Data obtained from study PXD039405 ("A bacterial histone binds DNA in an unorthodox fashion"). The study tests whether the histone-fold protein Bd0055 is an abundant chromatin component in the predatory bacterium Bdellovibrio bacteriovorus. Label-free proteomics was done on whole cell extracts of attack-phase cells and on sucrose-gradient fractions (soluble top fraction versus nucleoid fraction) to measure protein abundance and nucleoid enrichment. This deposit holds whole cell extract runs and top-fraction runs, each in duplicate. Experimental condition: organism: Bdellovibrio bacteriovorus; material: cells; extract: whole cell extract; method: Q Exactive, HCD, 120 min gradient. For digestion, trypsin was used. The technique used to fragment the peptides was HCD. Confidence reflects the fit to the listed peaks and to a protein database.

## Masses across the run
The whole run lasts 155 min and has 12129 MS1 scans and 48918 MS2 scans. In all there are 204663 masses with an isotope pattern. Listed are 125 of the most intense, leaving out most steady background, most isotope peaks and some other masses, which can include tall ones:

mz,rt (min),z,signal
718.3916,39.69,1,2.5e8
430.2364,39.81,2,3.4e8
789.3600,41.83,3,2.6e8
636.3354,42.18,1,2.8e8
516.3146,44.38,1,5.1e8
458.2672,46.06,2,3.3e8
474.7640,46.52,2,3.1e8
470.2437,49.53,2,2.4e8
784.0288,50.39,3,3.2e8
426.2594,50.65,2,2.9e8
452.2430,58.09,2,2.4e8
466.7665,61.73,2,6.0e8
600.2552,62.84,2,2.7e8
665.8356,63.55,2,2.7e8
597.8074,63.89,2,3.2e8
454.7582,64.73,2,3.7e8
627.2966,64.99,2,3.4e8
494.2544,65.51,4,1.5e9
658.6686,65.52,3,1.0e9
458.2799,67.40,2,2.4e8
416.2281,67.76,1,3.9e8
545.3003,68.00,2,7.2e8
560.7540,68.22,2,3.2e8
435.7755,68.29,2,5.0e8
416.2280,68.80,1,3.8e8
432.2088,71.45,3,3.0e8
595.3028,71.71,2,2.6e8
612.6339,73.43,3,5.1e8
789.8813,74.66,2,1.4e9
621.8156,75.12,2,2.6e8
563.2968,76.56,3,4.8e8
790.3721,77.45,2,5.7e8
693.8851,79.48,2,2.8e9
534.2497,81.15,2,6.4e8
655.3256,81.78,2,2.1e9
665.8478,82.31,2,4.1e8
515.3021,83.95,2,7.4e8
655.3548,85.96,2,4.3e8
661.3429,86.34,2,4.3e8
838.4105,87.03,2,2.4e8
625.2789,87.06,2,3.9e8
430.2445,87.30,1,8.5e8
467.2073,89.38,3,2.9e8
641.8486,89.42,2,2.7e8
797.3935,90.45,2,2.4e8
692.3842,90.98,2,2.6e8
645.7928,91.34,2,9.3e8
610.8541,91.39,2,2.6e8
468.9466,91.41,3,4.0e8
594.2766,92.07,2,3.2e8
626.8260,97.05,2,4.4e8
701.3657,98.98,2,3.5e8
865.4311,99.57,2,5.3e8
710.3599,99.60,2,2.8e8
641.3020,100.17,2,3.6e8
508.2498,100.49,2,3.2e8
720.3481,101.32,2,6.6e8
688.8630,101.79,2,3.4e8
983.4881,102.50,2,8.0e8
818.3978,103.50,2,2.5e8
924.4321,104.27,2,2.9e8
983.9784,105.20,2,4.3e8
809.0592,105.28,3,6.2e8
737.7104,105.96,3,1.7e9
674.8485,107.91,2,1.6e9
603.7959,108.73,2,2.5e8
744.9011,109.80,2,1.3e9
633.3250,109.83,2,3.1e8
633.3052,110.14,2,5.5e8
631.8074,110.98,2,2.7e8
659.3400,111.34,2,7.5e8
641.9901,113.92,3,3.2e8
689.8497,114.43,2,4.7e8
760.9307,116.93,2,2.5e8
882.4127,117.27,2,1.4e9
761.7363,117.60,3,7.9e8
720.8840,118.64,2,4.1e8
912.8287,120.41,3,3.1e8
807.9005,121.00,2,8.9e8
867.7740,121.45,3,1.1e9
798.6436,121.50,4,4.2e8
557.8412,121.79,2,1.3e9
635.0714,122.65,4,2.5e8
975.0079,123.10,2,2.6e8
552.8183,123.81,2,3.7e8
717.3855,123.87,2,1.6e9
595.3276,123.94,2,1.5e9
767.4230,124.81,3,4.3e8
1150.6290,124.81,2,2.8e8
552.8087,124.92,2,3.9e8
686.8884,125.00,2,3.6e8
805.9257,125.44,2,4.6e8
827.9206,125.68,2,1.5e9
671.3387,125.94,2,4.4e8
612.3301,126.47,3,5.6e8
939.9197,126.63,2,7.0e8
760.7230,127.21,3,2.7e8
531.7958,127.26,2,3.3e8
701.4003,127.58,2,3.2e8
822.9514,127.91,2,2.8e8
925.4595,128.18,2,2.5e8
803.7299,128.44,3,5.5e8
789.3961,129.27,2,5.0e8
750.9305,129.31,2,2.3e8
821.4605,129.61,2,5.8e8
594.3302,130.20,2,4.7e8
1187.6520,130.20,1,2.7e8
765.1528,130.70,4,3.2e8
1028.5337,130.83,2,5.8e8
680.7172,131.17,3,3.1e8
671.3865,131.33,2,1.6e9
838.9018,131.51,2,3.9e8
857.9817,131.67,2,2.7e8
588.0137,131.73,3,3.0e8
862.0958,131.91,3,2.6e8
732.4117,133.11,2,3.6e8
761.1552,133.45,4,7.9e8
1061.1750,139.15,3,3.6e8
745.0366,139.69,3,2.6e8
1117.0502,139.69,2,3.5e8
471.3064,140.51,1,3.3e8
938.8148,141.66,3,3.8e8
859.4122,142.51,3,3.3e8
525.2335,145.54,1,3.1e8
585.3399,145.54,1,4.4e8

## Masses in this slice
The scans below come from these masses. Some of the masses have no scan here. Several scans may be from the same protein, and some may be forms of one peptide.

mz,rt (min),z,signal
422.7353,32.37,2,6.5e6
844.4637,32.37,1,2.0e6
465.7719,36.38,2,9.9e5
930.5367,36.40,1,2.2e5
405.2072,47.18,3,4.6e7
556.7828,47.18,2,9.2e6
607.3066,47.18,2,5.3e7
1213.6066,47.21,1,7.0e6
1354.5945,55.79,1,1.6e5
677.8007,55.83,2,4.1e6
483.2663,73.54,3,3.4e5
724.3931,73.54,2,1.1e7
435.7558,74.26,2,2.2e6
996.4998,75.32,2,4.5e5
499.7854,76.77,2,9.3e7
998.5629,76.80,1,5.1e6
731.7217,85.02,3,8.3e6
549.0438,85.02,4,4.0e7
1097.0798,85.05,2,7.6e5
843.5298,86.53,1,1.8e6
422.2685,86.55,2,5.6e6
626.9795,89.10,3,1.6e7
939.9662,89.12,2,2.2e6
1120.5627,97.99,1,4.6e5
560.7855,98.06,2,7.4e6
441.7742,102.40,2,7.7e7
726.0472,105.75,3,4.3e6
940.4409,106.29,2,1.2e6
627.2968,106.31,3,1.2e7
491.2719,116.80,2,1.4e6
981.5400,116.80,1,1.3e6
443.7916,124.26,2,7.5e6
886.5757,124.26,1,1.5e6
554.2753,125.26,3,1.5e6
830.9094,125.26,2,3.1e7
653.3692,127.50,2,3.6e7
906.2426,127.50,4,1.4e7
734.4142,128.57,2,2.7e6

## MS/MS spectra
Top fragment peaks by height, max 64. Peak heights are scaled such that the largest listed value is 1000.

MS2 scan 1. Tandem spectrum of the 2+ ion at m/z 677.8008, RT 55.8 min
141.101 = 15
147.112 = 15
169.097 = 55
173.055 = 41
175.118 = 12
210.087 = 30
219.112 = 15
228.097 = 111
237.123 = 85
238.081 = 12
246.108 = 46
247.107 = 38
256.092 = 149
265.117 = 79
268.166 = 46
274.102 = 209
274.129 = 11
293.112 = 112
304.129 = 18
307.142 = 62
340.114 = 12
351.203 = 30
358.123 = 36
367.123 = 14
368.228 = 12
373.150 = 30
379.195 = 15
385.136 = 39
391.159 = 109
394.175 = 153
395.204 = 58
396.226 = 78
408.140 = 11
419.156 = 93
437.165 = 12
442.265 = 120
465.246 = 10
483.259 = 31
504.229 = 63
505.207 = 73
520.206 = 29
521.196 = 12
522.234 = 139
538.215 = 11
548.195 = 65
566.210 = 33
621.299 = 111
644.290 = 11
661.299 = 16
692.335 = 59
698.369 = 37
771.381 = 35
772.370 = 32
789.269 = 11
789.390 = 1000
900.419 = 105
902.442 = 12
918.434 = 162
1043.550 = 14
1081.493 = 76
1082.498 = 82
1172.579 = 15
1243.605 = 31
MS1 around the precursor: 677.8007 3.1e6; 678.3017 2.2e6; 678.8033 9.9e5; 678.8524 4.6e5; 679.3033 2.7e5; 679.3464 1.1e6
Assignment: DGTYEPAVQSC(+57.02)K
Probability: 99%
From: Probable O-linked GlcNAc transferase (Bd3840, Q6MGT2)
Peak labels: 141.10: internal-PA-CO, 147.11: y1, 169.10: internal-PA, 173.06: b2, 237.12: internal-TY-CO, 246.11: a3, 247.11: internal-TY-H2O, 256.09: b3-H2O, 265.12: internal-TY, 268.17: internal-PAV, 274.10: b3, 293.11: internal-YE, 307.14: y2, 394.18: y3, 395.20: y7++, 396.23: internal-PAVQ, 419.16: b4-H2O, 437.17: b4, 505.21: y4-NH3, 522.23: y4, 538.22: a5, 548.20: b5-H2O, 566.21: b5, 621.30: y5, 692.34: y6, 771.38: y7-H2O, 772.37: y7-NH3, 789.39: y7, 900.42: y8-H2O, 918.43: y8, 1081.49: y9, 1082.50: y9 isotope

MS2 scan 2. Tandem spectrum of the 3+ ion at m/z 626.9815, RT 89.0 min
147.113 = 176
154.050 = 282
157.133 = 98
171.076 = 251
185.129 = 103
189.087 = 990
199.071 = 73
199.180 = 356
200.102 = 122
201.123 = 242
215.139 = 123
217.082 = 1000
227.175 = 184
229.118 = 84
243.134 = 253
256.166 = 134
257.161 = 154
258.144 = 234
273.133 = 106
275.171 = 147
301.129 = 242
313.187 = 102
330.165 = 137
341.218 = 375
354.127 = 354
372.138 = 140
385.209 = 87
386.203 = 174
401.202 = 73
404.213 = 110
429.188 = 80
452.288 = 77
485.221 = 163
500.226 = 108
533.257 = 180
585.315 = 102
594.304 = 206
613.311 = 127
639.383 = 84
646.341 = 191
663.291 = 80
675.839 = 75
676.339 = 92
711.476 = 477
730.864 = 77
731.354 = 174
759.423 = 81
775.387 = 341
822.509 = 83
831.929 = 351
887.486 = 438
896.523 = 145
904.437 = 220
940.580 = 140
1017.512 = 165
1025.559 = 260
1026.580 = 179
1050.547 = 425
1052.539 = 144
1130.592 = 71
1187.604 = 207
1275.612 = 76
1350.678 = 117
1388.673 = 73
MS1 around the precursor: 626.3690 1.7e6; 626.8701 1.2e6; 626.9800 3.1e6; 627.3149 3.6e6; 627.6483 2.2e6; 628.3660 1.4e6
Assignment: SELAQYHYGALLEEQK
Probability: 99%
From: Probable O-linked GlcNAc transferase (Bd3840, Q6MGT2)
Peak labels: 147.11: y1, 157.13: internal-LA-CO, 185.13: internal-LA, 189.09: a2, 199.07: b2-H2O, 200.10: internal-AQ, 215.14: internal-EL-CO, 217.08: b2, 243.13: internal-EL, 257.16: y2-H2O, 258.14: y2-NH3, 273.13: internal-YH-CO, 275.17: y2, 301.13: internal-YH, 313.19: internal-LAQ, 330.17: b3, 386.20: y3-H2O, 401.20: b4, 404.21: y3, 429.19: internal-QYH, 500.23: internal-AQYH, 533.26: y4, 594.30: y10++, 646.34: y5, 675.84: y11++, 676.34: y11++ isotope, 730.86: y12-H2O++, 731.35: y12-NH3++, 759.42: y6, 775.39: y13++, 831.93: y14++, 887.49: y8, 1050.55: y9, 1187.60: y10, 1350.68: y11
Looks chimeric with: ILEGTVANLPPK, 2+, precursor 626.37. Ions: 227.18: b2, 341.22: y3, 639.38: y6, 896.52: y9, 1025.56: y10

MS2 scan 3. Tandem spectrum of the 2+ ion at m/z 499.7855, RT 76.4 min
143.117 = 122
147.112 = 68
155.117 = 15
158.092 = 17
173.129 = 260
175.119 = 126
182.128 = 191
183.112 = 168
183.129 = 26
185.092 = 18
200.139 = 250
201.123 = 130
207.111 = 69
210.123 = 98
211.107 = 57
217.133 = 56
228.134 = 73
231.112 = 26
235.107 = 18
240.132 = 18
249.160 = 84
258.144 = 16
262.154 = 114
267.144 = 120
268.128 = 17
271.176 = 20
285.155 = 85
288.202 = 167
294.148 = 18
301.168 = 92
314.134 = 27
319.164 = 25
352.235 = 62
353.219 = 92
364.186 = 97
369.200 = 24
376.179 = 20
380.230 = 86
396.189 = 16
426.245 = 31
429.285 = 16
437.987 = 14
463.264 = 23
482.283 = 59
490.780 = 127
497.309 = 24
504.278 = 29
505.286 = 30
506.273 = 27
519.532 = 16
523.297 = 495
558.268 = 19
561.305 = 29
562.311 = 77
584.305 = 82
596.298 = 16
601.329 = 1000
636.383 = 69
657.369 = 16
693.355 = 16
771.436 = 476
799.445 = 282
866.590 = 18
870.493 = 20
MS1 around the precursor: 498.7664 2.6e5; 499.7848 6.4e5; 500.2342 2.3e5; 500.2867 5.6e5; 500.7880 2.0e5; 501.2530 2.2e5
Assignment: QVGIPSELR
Probability: 99%
From: Small ribosomal subunit protein uS13 (rpsM, Q6MJ33)
Peak labels: 158.09: y1-NH3, 175.12: y1, 185.09: internal-PS, 200.14: a2, 210.12: b2-H2O, 211.11: b2-NH3, 228.13: b2, 267.14: b3-H2O, 268.13: b3-NH3, 271.18: y2-NH3, 285.16: b3, 288.20: y2, 301.17: y5++, 314.13: internal-PSE, 380.23: b4-H2O, 490.78: p-H2O++, 504.28: y4, 584.31: y5-NH3, 601.33: y5, 693.36: b7-H2O, 771.44: y7

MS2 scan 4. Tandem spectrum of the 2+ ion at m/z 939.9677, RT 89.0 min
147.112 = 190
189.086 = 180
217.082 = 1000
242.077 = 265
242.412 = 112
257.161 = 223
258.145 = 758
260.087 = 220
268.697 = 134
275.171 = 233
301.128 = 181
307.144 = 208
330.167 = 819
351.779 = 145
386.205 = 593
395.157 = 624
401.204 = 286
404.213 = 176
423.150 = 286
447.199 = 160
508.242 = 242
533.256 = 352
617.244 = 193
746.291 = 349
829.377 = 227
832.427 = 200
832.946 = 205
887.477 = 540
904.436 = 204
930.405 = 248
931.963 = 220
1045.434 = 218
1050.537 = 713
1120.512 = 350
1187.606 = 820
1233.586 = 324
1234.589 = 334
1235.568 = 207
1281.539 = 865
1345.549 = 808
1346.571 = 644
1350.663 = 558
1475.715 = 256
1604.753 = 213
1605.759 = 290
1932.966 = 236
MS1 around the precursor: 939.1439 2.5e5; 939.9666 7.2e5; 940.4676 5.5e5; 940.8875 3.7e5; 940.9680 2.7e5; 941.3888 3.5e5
Same neutral mass as scan 2, in a different charge state and at about the same time. The peaks in common include that scan's y1, y2, y3, y4, y8, y9, y10 and y11.
Assignment: SELAQYHYGALLEEQK
Probability: 99%
From: Probable O-linked GlcNAc transferase (Bd3840, Q6MGT2)
Peak labels: 147.11: y1, 189.09: a2, 217.08: b2, 257.16: y2-H2O, 258.15: y2-NH3, 275.17: y2, 301.13: internal-YH, 330.17: b3, 386.21: y3-H2O, 401.20: b4, 404.21: y3, 533.26: y4, 829.38: b7, 887.48: y8, 1050.54: y9, 1120.51: b10, 1187.61: y10, 1233.59: b11, 1234.59: b11 isotope, 1350.66: y11, 1475.72: b13, 1604.75: b14, 1605.76: b14 isotope

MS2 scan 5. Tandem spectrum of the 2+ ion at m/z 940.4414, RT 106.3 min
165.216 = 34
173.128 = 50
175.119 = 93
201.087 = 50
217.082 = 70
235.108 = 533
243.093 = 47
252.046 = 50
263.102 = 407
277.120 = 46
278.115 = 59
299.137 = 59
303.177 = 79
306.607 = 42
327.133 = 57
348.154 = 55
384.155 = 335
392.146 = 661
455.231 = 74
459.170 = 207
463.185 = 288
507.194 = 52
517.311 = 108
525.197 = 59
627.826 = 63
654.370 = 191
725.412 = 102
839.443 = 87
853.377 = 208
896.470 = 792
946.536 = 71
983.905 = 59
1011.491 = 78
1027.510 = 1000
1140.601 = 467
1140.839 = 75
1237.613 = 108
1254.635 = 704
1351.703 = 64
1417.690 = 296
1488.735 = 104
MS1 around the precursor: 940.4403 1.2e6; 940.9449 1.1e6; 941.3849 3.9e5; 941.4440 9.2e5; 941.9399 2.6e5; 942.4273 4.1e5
Assignment: DFEAYNLMGNAHTLQR
Probability: 99%
From: Probable O-linked GlcNAc transferase (Bd3840, Q6MGT2)
Peak labels: 175.12: y1, 201.09: internal-EA, 235.11: a2, 263.10: b2, 277.12: internal-FE, 278.12: internal-YN, 303.18: y2, 348.15: internal-FEA, 392.15: b3, 463.19: b4, 517.31: y4, 627.83: y11++, 654.37: y5, 725.41: y6, 839.44: y7, 853.38: b7, 896.47: y8, 1027.51: y9, 1140.60: y10, 1237.61: y11-NH3, 1254.64: y11, 1417.69: y12, 1488.74: y13

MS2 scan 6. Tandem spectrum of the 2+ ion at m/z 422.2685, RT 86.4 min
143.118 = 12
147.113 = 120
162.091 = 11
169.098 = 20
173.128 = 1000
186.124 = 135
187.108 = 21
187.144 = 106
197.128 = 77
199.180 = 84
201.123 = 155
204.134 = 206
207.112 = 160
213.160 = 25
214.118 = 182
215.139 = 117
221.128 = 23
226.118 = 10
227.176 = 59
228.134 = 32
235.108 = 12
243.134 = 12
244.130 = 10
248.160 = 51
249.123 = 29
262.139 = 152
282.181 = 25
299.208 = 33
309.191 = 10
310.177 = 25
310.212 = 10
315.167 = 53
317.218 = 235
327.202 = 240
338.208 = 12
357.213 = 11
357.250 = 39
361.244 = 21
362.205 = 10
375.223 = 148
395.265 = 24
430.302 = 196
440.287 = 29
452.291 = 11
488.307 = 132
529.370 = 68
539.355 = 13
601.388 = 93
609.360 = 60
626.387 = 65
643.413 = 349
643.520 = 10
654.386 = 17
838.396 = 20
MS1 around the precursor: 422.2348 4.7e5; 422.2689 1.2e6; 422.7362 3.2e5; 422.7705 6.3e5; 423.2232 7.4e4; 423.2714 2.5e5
Assignment: SLNVLLGK
Probability: 99%
From: Probable O-linked GlcNAc transferase (Bd3840, Q6MGT2)
Peak labels: 147.11: y1, 173.13: a2, 186.12: y2-H2O, 187.11: y2-NH3, 199.18: internal-LL-CO, 201.12: b2, 204.13: y2, 213.16: internal-VL, 214.12: internal-NV, 227.18: internal-LL, 228.13: internal-LN, 299.21: y3-H2O, 315.17: b3, 317.22: y3, 327.20: internal-LNV, 430.30: y4, 440.29: internal-LNVL, 529.37: y5, 626.39: y6-NH3, 643.41: y6

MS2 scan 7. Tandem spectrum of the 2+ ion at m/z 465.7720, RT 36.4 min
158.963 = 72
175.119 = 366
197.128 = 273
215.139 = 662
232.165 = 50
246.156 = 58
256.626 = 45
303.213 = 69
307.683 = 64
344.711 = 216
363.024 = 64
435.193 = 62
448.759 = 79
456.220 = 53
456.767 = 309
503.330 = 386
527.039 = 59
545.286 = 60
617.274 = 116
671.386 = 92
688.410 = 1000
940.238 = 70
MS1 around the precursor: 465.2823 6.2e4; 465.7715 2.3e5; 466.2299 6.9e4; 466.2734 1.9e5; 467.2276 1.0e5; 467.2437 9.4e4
Assignment: EIGQSIKR
Probability: 95%
From: Small ribosomal subunit protein uS13 (rpsM, Q6MJ33)
Peak labels: 175.12: y1, 215.14: a2, 303.21: y2, 307.68: y5-NH3++, 344.71: y6++, 456.77: p-H2O++, 503.33: y4, 671.39: y6-NH3, 688.41: y6

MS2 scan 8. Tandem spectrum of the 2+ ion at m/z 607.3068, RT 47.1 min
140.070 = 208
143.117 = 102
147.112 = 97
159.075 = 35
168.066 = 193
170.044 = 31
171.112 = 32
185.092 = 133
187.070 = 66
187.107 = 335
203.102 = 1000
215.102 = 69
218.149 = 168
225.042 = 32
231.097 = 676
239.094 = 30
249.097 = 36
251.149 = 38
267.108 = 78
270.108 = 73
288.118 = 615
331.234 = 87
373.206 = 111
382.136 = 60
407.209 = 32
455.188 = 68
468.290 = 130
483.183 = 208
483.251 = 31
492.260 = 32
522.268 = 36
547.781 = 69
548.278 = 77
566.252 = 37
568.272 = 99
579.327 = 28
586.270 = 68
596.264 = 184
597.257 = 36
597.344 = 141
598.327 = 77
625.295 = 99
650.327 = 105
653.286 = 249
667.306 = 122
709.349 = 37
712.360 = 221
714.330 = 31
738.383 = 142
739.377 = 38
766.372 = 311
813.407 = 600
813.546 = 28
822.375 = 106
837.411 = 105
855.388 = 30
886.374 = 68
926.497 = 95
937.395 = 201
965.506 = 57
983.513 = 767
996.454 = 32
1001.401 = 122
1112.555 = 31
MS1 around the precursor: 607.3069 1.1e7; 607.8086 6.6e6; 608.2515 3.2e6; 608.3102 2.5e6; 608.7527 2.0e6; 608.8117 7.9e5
Assignment: TEGLTDEHIAK
Probability: 99%
From: Small ribosomal subunit protein uS13 (rpsM, Q6MJ33)
Peak labels: 143.12: internal-GL-CO, 147.11: y1, 159.08: internal-EG-CO, 171.11: internal-GL, 187.07: internal-EG, 203.10: a2, 218.15: y2, 231.10: b2, 249.10: internal-EH-H2O, 251.15: internal-HI, 267.11: internal-EH, 270.11: b3-H2O, 288.12: b3, 331.23: y3, 382.14: internal-DEH, 407.21: y7++, 468.29: y4, 483.18: internal-TDEH, 483.25: y9-H2O++, 492.26: y9++, 547.78: y10-H2O++, 548.28: y10-H2O++ isotope, 579.33: y5-H2O, 712.36: y6, 813.41: y7, 926.50: y8, 965.51: y9-H2O, 983.51: y9, 996.45: b9, 1112.56: y10

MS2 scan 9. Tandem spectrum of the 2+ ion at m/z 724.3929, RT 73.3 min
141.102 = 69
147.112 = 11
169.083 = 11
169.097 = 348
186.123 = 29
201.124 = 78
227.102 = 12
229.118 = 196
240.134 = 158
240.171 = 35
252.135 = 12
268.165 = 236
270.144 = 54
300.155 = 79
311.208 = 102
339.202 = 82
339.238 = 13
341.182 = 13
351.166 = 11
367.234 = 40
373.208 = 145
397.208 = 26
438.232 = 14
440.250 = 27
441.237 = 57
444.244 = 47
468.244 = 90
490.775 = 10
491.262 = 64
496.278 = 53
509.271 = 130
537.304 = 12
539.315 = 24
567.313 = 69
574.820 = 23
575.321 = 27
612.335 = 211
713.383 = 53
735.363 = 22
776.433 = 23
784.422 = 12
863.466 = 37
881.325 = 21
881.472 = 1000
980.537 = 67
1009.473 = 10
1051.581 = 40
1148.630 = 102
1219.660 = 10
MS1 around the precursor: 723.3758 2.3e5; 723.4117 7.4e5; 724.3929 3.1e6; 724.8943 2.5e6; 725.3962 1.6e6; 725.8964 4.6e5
Assignment: VEAPAVPATPAAPEK
Probability: 99%
From: Probable O-linked GlcNAc transferase (Bd3840, Q6MGT2)
Peak labels: 141.10: internal-AP-CO, 147.11: y1, 169.10: internal-AP, 201.12: a2, 227.10: internal-PE, 229.12: b2, 240.13: internal-APA, 252.14: internal-PAT-H2O, 268.17: internal-PAV, 270.14: internal-PAT, 300.16: b3, 339.20: internal-APAV, 341.18: internal-ATPA, 373.21: y3, 397.21: b4, 438.23: internal-PATPA, 440.25: a5, 441.24: y9++, 444.24: y4, 468.24: b5, 490.78: y10++, 509.27: internal-PATPAA, 537.30: internal-PAVPAT, 539.32: a6, 567.31: b6, 574.82: y12++, 575.32: y12++ isotope, 612.34: y6, 713.38: y7, 784.42: y8, 863.47: y9-H2O, 881.47: y9, 980.54: y10, 1051.58: y11, 1148.63: y12, 1219.66: y13

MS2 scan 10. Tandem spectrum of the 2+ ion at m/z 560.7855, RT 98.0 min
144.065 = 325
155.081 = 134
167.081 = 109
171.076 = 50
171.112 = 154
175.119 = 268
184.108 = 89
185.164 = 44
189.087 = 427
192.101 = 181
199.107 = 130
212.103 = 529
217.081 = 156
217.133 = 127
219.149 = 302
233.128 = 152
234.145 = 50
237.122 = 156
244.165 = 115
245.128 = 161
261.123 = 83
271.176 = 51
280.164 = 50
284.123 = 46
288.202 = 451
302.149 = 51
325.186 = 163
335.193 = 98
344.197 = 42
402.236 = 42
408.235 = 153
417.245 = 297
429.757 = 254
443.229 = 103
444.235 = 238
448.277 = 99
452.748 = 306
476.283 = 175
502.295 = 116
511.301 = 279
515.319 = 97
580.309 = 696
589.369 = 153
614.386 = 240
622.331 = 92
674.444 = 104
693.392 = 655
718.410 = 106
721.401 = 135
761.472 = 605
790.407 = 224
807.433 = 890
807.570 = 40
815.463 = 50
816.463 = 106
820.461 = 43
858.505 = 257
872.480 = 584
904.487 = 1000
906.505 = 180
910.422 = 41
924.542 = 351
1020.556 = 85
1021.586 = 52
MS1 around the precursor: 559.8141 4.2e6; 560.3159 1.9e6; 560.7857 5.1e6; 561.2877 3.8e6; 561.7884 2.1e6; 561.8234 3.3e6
Assignment: DTPNLYELR
Probability: 99%
From: Probable O-linked GlcNAc transferase (Bd3840, Q6MGT2)
Peak labels: 171.11: internal-TP-CO, 175.12: y1, 184.11: internal-PN-CO, 189.09: a2, 199.11: internal-TP, 212.10: internal-PN, 217.08: b2, 271.18: y2-NH3, 288.20: y2, 325.19: internal-PNL, 417.25: y3, 444.24: y7-NH3++, 452.75: y7++, 580.31: y4, 693.39: y5, 790.41: y6-NH3, 807.43: y6, 904.49: y7

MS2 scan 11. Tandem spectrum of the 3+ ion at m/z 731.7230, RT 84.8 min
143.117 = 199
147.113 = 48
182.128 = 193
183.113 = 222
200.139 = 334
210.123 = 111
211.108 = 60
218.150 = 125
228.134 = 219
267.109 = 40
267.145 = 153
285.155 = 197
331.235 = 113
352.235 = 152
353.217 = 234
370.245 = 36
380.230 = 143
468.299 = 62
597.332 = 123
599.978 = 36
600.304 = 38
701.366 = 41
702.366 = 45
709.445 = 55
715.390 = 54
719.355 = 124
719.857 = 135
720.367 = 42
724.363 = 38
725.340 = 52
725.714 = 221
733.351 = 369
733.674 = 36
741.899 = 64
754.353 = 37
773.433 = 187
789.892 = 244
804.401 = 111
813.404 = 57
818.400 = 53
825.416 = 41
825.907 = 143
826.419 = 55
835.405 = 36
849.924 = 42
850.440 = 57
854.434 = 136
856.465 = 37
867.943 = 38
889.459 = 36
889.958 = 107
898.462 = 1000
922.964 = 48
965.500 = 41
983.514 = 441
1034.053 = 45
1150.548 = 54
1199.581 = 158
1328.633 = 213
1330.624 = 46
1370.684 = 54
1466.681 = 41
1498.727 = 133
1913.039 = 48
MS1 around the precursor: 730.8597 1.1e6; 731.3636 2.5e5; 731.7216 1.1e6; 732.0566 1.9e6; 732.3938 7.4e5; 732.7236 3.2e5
Relative to scan 8, the neutral mass is about 979.55 Da heavier. The peaks in common include scan 8's y1, y2, y3, y7 and y9.
Assignment: QVGIPSELRTEGLTDEHIAK
Probability: 99%
From: Small ribosomal subunit protein uS13 (rpsM, Q6MJ33)
Peak labels: 147.11: y1, 200.14: a2, 210.12: b2-H2O, 211.11: b2-NH3, 218.15: y2, 228.13: b2, 267.11: internal-EH, 267.15: b3-H2O, 285.16: b3, 331.24: y3, 380.23: b4-H2O, 597.33: y5, 725.71: p-H2O+++, 741.90: y13++, 813.40: y7, 854.43: b16-H2O++, 889.46: y16-H2O++, 898.46: y16++, 922.96: b17-H2O++, 965.50: y9-H2O, 983.51: y9

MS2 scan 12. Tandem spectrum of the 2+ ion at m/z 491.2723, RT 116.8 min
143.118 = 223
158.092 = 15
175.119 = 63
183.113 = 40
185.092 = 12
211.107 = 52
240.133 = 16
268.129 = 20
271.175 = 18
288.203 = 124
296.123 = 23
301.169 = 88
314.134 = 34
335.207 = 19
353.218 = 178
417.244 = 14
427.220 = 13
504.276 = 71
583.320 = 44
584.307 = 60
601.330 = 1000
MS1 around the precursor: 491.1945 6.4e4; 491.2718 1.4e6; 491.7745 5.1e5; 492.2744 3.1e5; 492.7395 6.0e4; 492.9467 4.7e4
Compared with scan 3, this peptide measures about 17.03 Da lighter. Recurring here: that scan's y1, y2, y4, y5 and y5++. Shifted by that mass: scan 3's b2 to 211.11, b3 to 268.13.
Assignment: (-17.03)-QVGIPSELR
Probability: 99%
From: Small ribosomal subunit protein uS13 (rpsM, Q6MJ33)
Peak labels: 158.09: y1-NH3, 175.12: y1, 183.11: a2, 185.09: internal-PS, 211.11: b2, 240.13: a3, 268.13: b3, 271.18: y2-NH3, 288.20: y2, 296.12: internal-PSE-H2O, 301.17: y5++, 314.13: internal-PSE, 417.24: y3, 427.22: internal-IPSE, 504.28: y4, 583.32: y5-H2O, 584.31: y5-NH3, 601.33: y5

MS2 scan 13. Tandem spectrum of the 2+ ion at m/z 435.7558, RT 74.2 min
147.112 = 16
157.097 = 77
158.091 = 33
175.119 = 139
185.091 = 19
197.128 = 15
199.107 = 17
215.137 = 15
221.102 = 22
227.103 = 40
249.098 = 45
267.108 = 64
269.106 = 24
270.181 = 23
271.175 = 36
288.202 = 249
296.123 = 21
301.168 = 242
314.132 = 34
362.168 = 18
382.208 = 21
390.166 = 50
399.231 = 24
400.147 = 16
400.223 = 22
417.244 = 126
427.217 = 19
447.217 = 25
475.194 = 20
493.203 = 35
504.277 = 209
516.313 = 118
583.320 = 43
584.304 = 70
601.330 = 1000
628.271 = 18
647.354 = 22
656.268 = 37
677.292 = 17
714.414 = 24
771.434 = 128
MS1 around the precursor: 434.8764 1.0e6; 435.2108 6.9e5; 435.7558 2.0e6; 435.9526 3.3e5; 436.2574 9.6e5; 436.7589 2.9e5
Compared with scan 3, the neutral mass is about 128.06 Da lighter. The peaks in common include scan 3's y1, y2, y4, y5, y5++ and y7. Moved by the same mass: that scan's b3 to 157.10 (b2 here).
Assignment: VGIPSELR
Probability: 99%
From: Small ribosomal subunit protein uS13 (rpsM, Q6MJ33)
Peak labels: 157.10: b2, 158.09: y1-NH3, 175.12: y1, 185.09: internal-PS, 270.18: b3, 271.18: y2-NH3, 288.20: y2, 296.12: internal-PSE-H2O, 301.17: y5++, 314.13: internal-PSE, 399.23: y3-H2O, 400.22: y3-NH3, 417.24: y3, 427.22: internal-IPSE, 504.28: y4, 583.32: y5-H2O, 584.30: y5-NH3, 601.33: y5, 714.41: y6, 771.43: y7

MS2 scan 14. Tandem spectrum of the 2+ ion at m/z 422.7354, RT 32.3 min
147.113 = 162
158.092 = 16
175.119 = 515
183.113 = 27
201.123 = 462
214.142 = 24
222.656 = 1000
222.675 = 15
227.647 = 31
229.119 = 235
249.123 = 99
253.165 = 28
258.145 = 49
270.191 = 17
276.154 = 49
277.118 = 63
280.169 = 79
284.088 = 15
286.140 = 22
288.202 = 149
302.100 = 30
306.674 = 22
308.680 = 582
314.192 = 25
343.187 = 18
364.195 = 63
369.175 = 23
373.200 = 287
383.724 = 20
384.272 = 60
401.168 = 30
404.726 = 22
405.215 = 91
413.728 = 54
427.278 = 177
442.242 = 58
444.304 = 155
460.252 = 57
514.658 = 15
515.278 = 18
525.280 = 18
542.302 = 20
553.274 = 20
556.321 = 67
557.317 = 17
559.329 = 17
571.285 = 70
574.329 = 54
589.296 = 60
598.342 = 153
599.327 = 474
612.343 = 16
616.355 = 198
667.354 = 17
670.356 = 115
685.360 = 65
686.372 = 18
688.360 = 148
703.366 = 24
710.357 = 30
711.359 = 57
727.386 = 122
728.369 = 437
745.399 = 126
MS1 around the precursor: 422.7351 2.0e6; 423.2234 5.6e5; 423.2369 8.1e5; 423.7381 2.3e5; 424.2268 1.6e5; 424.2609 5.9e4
Assignment: VEGDLRR
Probability: 99%
From: Small ribosomal subunit protein uS13 (rpsM, Q6MJ33)
Peak labels: 158.09: y1-NH3, 175.12: y1, 201.12: a2, 229.12: b2, 258.15: a3, 270.19: internal-LR, 280.17: y4++, 284.09: internal-EGD-H2O, 286.14: b3, 302.10: internal-EGD, 308.68: y5++, 314.19: y2-NH3, 364.20: y6-H2O++, 373.20: y6++, 401.17: b4, 413.73: p-H2O++, 427.28: y3-NH3, 442.24: internal-GDLR, 444.30: y3, 542.30: y4-NH3, 559.33: y4, 598.34: y5-H2O, 599.33: y5-NH3, 616.36: y5, 670.36: b6, 727.39: y6-H2O, 728.37: y6-NH3, 745.40: y6

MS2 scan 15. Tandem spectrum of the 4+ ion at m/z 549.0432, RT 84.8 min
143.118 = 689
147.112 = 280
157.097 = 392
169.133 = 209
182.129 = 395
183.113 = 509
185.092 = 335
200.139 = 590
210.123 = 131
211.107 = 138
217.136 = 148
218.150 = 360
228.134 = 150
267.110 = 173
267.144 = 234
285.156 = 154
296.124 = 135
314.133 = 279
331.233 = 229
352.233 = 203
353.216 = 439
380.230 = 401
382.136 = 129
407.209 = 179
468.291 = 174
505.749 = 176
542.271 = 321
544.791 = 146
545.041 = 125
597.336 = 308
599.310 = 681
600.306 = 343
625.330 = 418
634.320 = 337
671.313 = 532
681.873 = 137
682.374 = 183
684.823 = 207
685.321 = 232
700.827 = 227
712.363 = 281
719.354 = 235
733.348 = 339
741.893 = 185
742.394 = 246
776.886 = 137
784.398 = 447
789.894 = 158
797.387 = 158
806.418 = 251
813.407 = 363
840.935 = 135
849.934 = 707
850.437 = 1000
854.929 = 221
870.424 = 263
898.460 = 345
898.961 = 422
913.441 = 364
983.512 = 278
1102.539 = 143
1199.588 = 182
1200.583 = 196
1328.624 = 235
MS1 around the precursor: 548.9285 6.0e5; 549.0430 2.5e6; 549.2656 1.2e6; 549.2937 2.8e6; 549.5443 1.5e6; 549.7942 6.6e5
The same neutral mass as scan 11, in a different charge state and at about the same time. Shared peaks include scan 11's y1, y2, y3, y5, y7, y9, y13++ and y16++.
Assignment: QVGIPSELRTEGLTDEHIAK
Probability: 99%
From: Small ribosomal subunit protein uS13 (rpsM, Q6MJ33)
Peak labels: 147.11: y1, 157.10: internal-VG, 185.09: internal-PS, 200.14: a2, 210.12: b2-H2O, 211.11: b2-NH3, 218.15: y2, 228.13: b2, 267.11: internal-EH, 267.14: b3-H2O, 285.16: b3, 296.12: internal-PSE-H2O, 314.13: internal-PSE, 331.23: y3, 380.23: b4-H2O, 382.14: internal-DEH, 407.21: y7++, 468.29: y4, 544.79: p-NH3++++, 545.04: p-NH3++++ isotope, 597.34: y5, 599.31: y16+++, 625.33: b12-H2O++, 681.87: b13-H2O++, 682.37: b13-H2O++ isotope, 712.36: y6, 741.89: y13++, 742.39: y13++ isotope, 806.42: y14++, 813.41: y7, 840.94: y15-H2O++, 849.93: y15++, 850.44: y15++ isotope, 854.93: b16-NH3++, 898.46: y16++, 898.96: y16++ isotope, 983.51: y9

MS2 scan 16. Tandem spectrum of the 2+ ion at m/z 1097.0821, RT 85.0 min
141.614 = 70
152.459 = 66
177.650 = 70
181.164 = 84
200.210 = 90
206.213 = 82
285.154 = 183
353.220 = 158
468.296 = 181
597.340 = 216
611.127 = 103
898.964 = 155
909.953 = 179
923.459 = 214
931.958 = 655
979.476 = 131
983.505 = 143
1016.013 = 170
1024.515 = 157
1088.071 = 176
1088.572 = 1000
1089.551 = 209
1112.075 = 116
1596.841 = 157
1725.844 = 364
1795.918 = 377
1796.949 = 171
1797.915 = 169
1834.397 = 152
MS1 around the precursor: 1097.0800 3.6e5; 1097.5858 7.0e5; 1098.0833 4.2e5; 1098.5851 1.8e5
Same neutral mass as scan 11, at another charge and at about the same time. Shared peaks include scan 11's b3, y5 and y9.
Assignment: QVGIPSELRTEGLTDEHIAK
Probability: 90%
From: Small ribosomal subunit protein uS13 (rpsM, Q6MJ33)
Peak labels: 285.15: b3, 468.30: y4, 597.34: y5, 923.46: b17-NH3++, 931.96: b17++, 983.51: y9, 1088.07: p-H2O++, 1088.57: p-NH3++, 1596.84: b15, 1725.84: b16, 1795.92: y16

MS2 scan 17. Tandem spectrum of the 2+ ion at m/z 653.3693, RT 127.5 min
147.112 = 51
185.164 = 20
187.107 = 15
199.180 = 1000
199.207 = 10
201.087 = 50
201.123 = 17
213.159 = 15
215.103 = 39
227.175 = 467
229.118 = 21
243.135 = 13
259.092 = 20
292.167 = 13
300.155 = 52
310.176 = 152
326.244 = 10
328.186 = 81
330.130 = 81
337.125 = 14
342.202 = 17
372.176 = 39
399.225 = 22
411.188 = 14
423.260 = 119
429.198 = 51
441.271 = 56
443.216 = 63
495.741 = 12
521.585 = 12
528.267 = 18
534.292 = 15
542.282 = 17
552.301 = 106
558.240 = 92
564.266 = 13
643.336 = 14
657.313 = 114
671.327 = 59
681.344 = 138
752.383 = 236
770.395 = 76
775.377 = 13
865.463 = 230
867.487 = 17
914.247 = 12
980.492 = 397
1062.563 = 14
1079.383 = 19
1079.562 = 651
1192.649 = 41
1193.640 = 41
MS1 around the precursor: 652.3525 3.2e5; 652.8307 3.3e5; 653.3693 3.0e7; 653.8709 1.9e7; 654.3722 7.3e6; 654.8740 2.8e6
Assignment: LIVDLAEELYK
Probability: 99%
From: Probable O-linked GlcNAc transferase (Bd3840, Q6MGT2)
Peak labels: 147.11: y1, 185.16: internal-IV-CO, 187.11: internal-VD-CO, 199.18: a2, 201.09: internal-AE, 201.12: internal-DL-CO, 213.16: internal-IV, 215.10: internal-VD, 227.18: b2, 229.12: internal-DL, 243.14: internal-EL, 259.09: internal-EE, 292.17: y2-H2O, 300.16: internal-DLA, 310.18: y2, 326.24: b3, 328.19: internal-IVD, 330.13: internal-AEE, 372.18: internal-EEL, 399.23: internal-VDLA, 423.26: y3, 429.20: internal-DLAE, 441.27: b4, 443.22: internal-LAEE, 534.29: y4-H2O, 552.30: y4, 681.34: y5, 752.38: y6, 865.46: y7, 980.49: y8, 1079.56: y9, 1192.65: y10

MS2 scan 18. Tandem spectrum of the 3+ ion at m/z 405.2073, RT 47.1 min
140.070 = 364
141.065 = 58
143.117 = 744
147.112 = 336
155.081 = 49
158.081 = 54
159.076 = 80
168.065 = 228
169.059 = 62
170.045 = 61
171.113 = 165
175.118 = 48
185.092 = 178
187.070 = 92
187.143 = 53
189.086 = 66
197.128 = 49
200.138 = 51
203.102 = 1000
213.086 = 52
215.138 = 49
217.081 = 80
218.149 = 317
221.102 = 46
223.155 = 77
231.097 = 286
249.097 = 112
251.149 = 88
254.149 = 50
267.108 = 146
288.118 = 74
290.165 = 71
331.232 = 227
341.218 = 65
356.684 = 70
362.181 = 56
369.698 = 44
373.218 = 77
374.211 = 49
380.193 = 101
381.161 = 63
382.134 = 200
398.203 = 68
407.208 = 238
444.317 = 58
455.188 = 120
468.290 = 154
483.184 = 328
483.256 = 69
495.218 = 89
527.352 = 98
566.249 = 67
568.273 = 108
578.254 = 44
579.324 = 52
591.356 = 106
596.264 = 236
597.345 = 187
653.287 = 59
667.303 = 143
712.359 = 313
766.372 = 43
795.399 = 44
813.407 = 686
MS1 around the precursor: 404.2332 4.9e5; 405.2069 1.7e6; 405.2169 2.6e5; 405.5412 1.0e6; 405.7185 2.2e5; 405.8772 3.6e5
The same neutral mass as scan 8, in a different charge state and at about the same time. Recurring here: scan 8's b3, y1, y2, y3, y4, y6, y7 and y7++.
Assignment: TEGLTDEHIAK
Probability: 99%
From: Small ribosomal subunit protein uS13 (rpsM, Q6MJ33)
Peak labels: 143.12: internal-GL-CO, 147.11: y1, 159.08: internal-EG-CO, 169.06: internal-EG-H2O, 171.11: internal-GL, 187.07: internal-EG, 187.14: internal-LT-CO, 189.09: internal-TD-CO, 197.13: internal-LT-H2O, 200.14: y2-H2O, 203.10: a2, 213.09: b2-H2O, 215.14: internal-LT, 217.08: internal-TD, 218.15: y2, 223.16: internal-HI-CO, 231.10: b2, 249.10: internal-EH-H2O, 251.15: internal-HI, 267.11: internal-EH, 288.12: b3, 290.17: y5-H2O++, 331.23: y3, 356.68: y6++, 362.18: internal-EHI-H2O, 380.19: internal-EHI, 382.13: internal-DEH, 398.20: y7-H2O++, 407.21: y7++, 468.29: y4, 483.18: internal-TDEH, 483.26: y9-H2O++, 495.22: internal-DEHI, 579.32: y5-H2O, 712.36: y6, 795.40: y7-H2O, 813.41: y7

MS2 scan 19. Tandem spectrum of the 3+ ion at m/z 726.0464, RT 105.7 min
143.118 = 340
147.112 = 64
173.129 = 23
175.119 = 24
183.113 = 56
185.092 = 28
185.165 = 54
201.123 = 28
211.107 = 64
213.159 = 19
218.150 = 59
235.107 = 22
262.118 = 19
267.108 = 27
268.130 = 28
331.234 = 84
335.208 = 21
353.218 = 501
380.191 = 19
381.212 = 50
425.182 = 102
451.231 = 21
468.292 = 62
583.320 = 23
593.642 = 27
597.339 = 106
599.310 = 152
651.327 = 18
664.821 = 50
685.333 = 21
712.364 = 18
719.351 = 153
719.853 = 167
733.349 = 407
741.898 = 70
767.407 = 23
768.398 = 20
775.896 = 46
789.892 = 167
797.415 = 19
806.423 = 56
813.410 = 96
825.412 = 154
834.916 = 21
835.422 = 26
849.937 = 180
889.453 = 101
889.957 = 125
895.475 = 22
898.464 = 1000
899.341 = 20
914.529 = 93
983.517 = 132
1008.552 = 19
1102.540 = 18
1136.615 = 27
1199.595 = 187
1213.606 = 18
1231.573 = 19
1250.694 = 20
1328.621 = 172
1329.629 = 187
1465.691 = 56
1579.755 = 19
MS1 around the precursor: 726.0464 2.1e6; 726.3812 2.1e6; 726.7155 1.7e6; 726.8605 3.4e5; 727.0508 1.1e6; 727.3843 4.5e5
Relative to scan 15, the neutral mass is about 17.03 Da lighter. Recurring here: that scan's y5, y6, y7, y9, y13++, y14++, y15++ and y16++. Moved by the same mass: that scan's b2 to 211.11, b3 to 268.13.
Assignment: (-17.03)-QVGIPSELRTEGLTDEHIAK
Probability: 99%
From: Small ribosomal subunit protein uS13 (rpsM, Q6MJ33)
Peak labels: 147.11: y1, 183.11: a2, 185.09: internal-PS, 201.12: y2-NH3, 211.11: b2, 218.15: y2, 267.11: internal-EH, 268.13: b3, 331.23: y3, 353.22: a4, 380.19: internal-EHI, 381.21: b4, 451.23: internal-EHIA, 468.29: y4, 583.32: internal-PSELR, 597.34: y5, 712.36: y6, 741.90: y13++, 797.42: y14-H2O++, 806.42: y14++, 813.41: y7, 849.94: y15++, 889.45: y16-H2O++, 889.96: y16-NH3++, 898.46: y16++, 983.52: y9, 1213.61: y11

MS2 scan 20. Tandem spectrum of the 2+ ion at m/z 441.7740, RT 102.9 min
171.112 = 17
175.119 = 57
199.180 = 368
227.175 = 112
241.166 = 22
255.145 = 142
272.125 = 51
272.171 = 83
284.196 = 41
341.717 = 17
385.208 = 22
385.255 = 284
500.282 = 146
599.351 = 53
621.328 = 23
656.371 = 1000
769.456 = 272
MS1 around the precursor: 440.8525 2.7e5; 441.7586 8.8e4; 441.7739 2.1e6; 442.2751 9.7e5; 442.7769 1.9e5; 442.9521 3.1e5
Assignment: ILGVDLPR
Probability: 70%
Next best: LLGVDLPR - 25%
These differ only by I and L, which have the same mass.
From: Small ribosomal subunit protein uS13 (rpsM, Q6MJ33)
Peak labels, assuming the first: 171.11: internal-LG, 175.12: y1, 199.18: a2, 227.18: b2, 255.15: y2-NH3, 272.13: internal-GVD, 272.17: y2, 284.20: b3, 385.21: internal-LGVD, 385.26: y3, 500.28: y4, 599.35: y5, 656.37: y6, 769.46: y7

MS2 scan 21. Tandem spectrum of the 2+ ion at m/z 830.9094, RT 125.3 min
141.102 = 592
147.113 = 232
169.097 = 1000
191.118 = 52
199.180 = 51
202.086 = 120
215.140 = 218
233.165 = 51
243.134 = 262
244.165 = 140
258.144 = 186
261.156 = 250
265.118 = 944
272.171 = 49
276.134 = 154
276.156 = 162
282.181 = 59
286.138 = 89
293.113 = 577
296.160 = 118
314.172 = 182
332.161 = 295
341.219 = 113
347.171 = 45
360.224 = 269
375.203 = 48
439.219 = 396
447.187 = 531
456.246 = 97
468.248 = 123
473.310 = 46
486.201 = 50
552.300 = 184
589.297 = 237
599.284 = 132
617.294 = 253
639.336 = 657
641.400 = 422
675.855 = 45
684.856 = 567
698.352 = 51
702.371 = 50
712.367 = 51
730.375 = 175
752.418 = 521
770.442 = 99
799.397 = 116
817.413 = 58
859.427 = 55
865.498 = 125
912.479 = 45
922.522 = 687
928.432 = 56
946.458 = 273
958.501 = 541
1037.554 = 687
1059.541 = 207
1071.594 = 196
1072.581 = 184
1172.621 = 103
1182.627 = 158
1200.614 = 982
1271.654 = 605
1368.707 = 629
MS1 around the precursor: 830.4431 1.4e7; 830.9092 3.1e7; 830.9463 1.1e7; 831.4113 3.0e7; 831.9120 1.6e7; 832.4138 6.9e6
Assignment: YEPAYDGLISLYEK
Probability: 99%
From: Probable O-linked GlcNAc transferase (Bd3840, Q6MGT2)
Peak labels: 141.10: internal-PA-CO, 147.11: y1, 169.10: internal-PA, 258.14: y2-H2O, 265.12: a2, 276.16: y2, 286.14: internal-DGL, 293.11: b2, 332.16: internal-PAY, 439.22: y3, 447.19: internal-PAYD, 552.30: y4, 617.29: internal-PAYDGL, 639.34: y5, 675.86: y12-H2O++, 684.86: y12++, 752.42: y6, 865.50: y7, 922.52: y8, 1037.55: y9, 1200.61: y10, 1271.65: y11, 1368.71: y12

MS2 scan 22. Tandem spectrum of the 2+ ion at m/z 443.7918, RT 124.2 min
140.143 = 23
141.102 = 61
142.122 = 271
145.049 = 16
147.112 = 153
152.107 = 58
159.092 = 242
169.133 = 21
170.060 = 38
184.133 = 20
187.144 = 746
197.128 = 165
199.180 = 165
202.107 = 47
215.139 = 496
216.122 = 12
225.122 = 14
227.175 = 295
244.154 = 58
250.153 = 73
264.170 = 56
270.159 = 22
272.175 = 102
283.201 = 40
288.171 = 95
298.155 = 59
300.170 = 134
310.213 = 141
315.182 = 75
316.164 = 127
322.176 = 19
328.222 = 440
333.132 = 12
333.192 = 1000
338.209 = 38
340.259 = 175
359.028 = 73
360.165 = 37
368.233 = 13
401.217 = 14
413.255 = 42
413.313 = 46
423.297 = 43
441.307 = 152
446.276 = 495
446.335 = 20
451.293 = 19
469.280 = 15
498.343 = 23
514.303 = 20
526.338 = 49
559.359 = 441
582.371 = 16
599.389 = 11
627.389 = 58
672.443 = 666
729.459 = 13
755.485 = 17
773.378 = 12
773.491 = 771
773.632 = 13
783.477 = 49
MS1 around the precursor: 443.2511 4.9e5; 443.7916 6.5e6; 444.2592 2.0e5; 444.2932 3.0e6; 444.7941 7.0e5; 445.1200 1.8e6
Assignment: ITLLLWK
Probability: 99%
From: Probable O-linked GlcNAc transferase (Bd3840, Q6MGT2)
Peak labels: 147.11: y1, 159.09: Imm-W, 187.14: a2, 197.13: b2-H2O, 199.18: internal-LL-CO, 215.14: b2, 227.18: internal-LL, 272.18: internal-LW-CO, 300.17: internal-LW, 310.21: b3-H2O, 315.18: y2-H2O, 316.16: y2-NH3, 328.22: b3, 333.19: y2, 340.26: internal-LLL, 413.26: internal-LLW, 413.31: a4, 423.30: b4-H2O, 441.31: b4, 446.28: y3, 526.34: internal-LLLW, 559.36: y4, 672.44: y5, 755.49: y6-H2O, 773.49: y6

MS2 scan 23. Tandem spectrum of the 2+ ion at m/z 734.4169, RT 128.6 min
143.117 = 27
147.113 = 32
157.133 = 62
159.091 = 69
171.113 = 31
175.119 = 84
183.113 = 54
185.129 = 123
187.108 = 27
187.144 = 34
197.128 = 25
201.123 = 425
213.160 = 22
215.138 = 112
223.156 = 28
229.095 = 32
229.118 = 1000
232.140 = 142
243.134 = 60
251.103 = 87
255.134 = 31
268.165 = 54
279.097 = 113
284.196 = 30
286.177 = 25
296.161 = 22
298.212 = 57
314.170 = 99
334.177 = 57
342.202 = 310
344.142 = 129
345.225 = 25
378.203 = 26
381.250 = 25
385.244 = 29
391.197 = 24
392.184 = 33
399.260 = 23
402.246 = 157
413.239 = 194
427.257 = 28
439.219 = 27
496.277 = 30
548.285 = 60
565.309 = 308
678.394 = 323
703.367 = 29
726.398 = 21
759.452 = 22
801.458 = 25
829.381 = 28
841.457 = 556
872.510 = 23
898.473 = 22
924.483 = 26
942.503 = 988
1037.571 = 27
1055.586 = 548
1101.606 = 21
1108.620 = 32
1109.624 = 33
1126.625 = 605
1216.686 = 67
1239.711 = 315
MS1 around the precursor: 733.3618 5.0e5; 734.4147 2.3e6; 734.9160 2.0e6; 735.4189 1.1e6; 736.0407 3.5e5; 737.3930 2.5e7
Assignment: VEIALTYIYGIGR
Probability: 99%
From: Small ribosomal subunit protein uS13 (rpsM, Q6MJ33)
Peak labels: 143.12: internal-GI-CO, 157.13: internal-IA-CO, 171.11: internal-GI, 175.12: y1, 185.13: internal-IA, 187.14: internal-LT-CO, 197.13: internal-LT-H2O, 201.12: a2, 215.14: internal-LT, 229.12: b2, 232.14: y2, 243.13: internal-EI, 268.17: internal-ALT-H2O, 286.18: internal-ALT, 296.16: internal-EIA-H2O, 298.21: internal-IAL, 314.17: internal-EIA, 334.18: internal-IYG, 342.20: b3, 345.23: y3, 378.20: internal-LTY, 385.24: a4, 391.20: internal-YGIG, 399.26: internal-IALT, 402.25: y4, 413.24: b4, 427.26: internal-EIAL, 548.29: y5-NH3, 565.31: y5, 678.39: y6, 841.46: y7, 942.50: y8, 1037.57: y9-H2O, 1055.59: y9, 1108.62: y10-H2O, 1109.62: y10-H2O isotope, 1126.63: y10, 1239.71: y11

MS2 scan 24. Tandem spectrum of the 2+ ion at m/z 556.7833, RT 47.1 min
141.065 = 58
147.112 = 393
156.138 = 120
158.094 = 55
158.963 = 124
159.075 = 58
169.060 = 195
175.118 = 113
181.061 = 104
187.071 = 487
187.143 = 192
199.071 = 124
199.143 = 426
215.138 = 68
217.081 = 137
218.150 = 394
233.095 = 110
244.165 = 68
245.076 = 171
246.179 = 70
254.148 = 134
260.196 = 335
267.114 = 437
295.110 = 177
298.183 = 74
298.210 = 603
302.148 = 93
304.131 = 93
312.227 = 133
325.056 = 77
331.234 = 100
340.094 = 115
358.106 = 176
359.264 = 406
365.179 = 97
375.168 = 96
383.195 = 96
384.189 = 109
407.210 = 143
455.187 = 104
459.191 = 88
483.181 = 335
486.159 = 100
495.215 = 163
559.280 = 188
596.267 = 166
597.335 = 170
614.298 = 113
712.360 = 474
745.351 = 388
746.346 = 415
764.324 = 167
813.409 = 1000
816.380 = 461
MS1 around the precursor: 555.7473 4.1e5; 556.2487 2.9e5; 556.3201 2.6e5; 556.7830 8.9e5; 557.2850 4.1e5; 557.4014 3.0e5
Against scan 8, the neutral mass is about 101.05 Da lighter. The two peak together, so the shorter may have broken off the longer in the ion source. Shared peaks include scan 8's y1, y2, y3, y6, y7 and y7++. Moved by the same mass: that scan's b3 to 187.07 (b2 here).
Assignment: EGLTDEHIAK
Probability: 99%
From: Small ribosomal subunit protein uS13 (rpsM, Q6MJ33)
Peak labels: 147.11: y1, 159.08: a2, 169.06: b2-H2O, 187.07: b2, 218.15: y2, 331.23: y3, 383.20: b4-H2O, 407.21: y7++, 483.18: internal-TDEH, 597.34: y5, 712.36: y6, 764.32: b7-H2O, 813.41: y7

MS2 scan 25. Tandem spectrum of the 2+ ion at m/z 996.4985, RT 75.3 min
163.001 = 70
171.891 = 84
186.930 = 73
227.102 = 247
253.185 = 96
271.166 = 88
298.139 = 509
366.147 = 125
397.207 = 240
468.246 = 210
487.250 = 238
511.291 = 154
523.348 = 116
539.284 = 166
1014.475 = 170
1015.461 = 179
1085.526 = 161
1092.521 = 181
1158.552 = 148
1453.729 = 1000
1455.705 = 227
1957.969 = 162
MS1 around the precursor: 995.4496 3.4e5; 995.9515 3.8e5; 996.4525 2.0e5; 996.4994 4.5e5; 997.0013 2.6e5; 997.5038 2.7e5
Assignment: PEAVAAPVTAAPAEETPDQK
Probability: 90%
From: Probable O-linked GlcNAc transferase (Bd3840, Q6MGT2)
Peak labels: 227.10: b2, 298.14: b3, 397.21: b4, 468.25: b5, 487.25: y4, 511.29: a6, 539.28: b6, 1014.48: y9, 1085.53: y10, 1453.73: y14

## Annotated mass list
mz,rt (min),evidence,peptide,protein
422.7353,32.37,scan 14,VEGDLRR,rpsM
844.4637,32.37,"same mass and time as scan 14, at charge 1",VEGDLRR,rpsM
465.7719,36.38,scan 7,EIGQSIKR,rpsM
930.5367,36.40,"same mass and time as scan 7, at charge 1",EIGQSIKR,rpsM
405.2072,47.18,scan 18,TEGLTDEHIAK,rpsM
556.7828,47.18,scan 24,EGLTDEHIAK,rpsM
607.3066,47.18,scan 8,TEGLTDEHIAK,rpsM
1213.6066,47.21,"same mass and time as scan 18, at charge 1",TEGLTDEHIAK,rpsM
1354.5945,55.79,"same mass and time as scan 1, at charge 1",DGTYEPAVQSC(+57.02)K,Probable O-linked GlcNAc transferase (Q6MGT2)
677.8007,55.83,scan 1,DGTYEPAVQSC(+57.02)K,Probable O-linked GlcNAc transferase (Q6MGT2)
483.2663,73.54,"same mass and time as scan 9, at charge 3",VEAPAVPATPAAPEK,Probable O-linked GlcNAc transferase (Q6MGT2)
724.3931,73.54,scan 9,VEAPAVPATPAAPEK,Probable O-linked GlcNAc transferase (Q6MGT2)
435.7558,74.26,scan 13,VGIPSELR,rpsM
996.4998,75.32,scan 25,PEAVAAPVTAAPAEETPDQK,Probable O-linked GlcNAc transferase (Q6MGT2)
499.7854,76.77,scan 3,QVGIPSELR,rpsM
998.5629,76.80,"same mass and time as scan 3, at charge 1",QVGIPSELR,rpsM
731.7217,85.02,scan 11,QVGIPSELRTEGLTDEHIAK,rpsM
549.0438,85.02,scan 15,QVGIPSELRTEGLTDEHIAK,rpsM
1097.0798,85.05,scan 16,QVGIPSELRTEGLTDEHIAK,rpsM
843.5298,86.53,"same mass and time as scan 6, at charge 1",SLNVLLGK,Probable O-linked GlcNAc transferase (Q6MGT2)
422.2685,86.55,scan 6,SLNVLLGK,Probable O-linked GlcNAc transferase (Q6MGT2)
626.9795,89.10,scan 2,SELAQYHYGALLEEQK,Probable O-linked GlcNAc transferase (Q6MGT2)
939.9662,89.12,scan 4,SELAQYHYGALLEEQK,Probable O-linked GlcNAc transferase (Q6MGT2)
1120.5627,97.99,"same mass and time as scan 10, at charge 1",DTPNLYELR,Probable O-linked GlcNAc transferase (Q6MGT2)
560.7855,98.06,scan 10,DTPNLYELR,Probable O-linked GlcNAc transferase (Q6MGT2)
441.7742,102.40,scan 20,ILGVDLPR (I or L uncertain),rpsM
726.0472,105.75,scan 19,(-17.03)-QVGIPSELRTEGLTDEHIAK,rpsM
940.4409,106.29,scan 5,DFEAYNLMGNAHTLQR,Probable O-linked GlcNAc transferase (Q6MGT2)
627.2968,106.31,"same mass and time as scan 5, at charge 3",DFEAYNLMGNAHTLQR,Probable O-linked GlcNAc transferase (Q6MGT2)
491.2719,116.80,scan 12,(-17.03)-QVGIPSELR,rpsM
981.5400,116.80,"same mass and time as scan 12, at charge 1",(-17.03)-QVGIPSELR,rpsM
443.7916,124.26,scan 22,ITLLLWK,Probable O-linked GlcNAc transferase (Q6MGT2)
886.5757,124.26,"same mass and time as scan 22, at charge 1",ITLLLWK,Probable O-linked GlcNAc transferase (Q6MGT2)
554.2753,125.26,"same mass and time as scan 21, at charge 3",YEPAYDGLISLYEK,Probable O-linked GlcNAc transferase (Q6MGT2)
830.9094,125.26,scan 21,YEPAYDGLISLYEK,Probable O-linked GlcNAc transferase (Q6MGT2)
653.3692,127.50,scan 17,LIVDLAEELYK,Probable O-linked GlcNAc transferase (Q6MGT2)
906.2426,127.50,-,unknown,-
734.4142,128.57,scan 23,VEIALTYIYGIGR,rpsM

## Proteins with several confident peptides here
- Scans 1, 2, 4, 5, 6, 9, 10, 17, 21, 22 and 25: 10 peptides of Probable O-linked GlcNAc transferase (Bd3840, Q6MGT2). These scans cover residues 84-98, 106-125, 142-152, 159-165, 194-201, 205-220, 239-252, 254-262, 289-300 and 343-358 of its 443 residues.
- Scans 3, 7, 8, 11, 12, 13, 14, 15, 16, 18, 19, 20, 23 and 24: 9 peptides of Small ribosomal subunit protein uS13 (rpsM, Q6MJ33). These scans cover residues 4-11, 15-27, 36-55 and 66-80 of its 124 residues.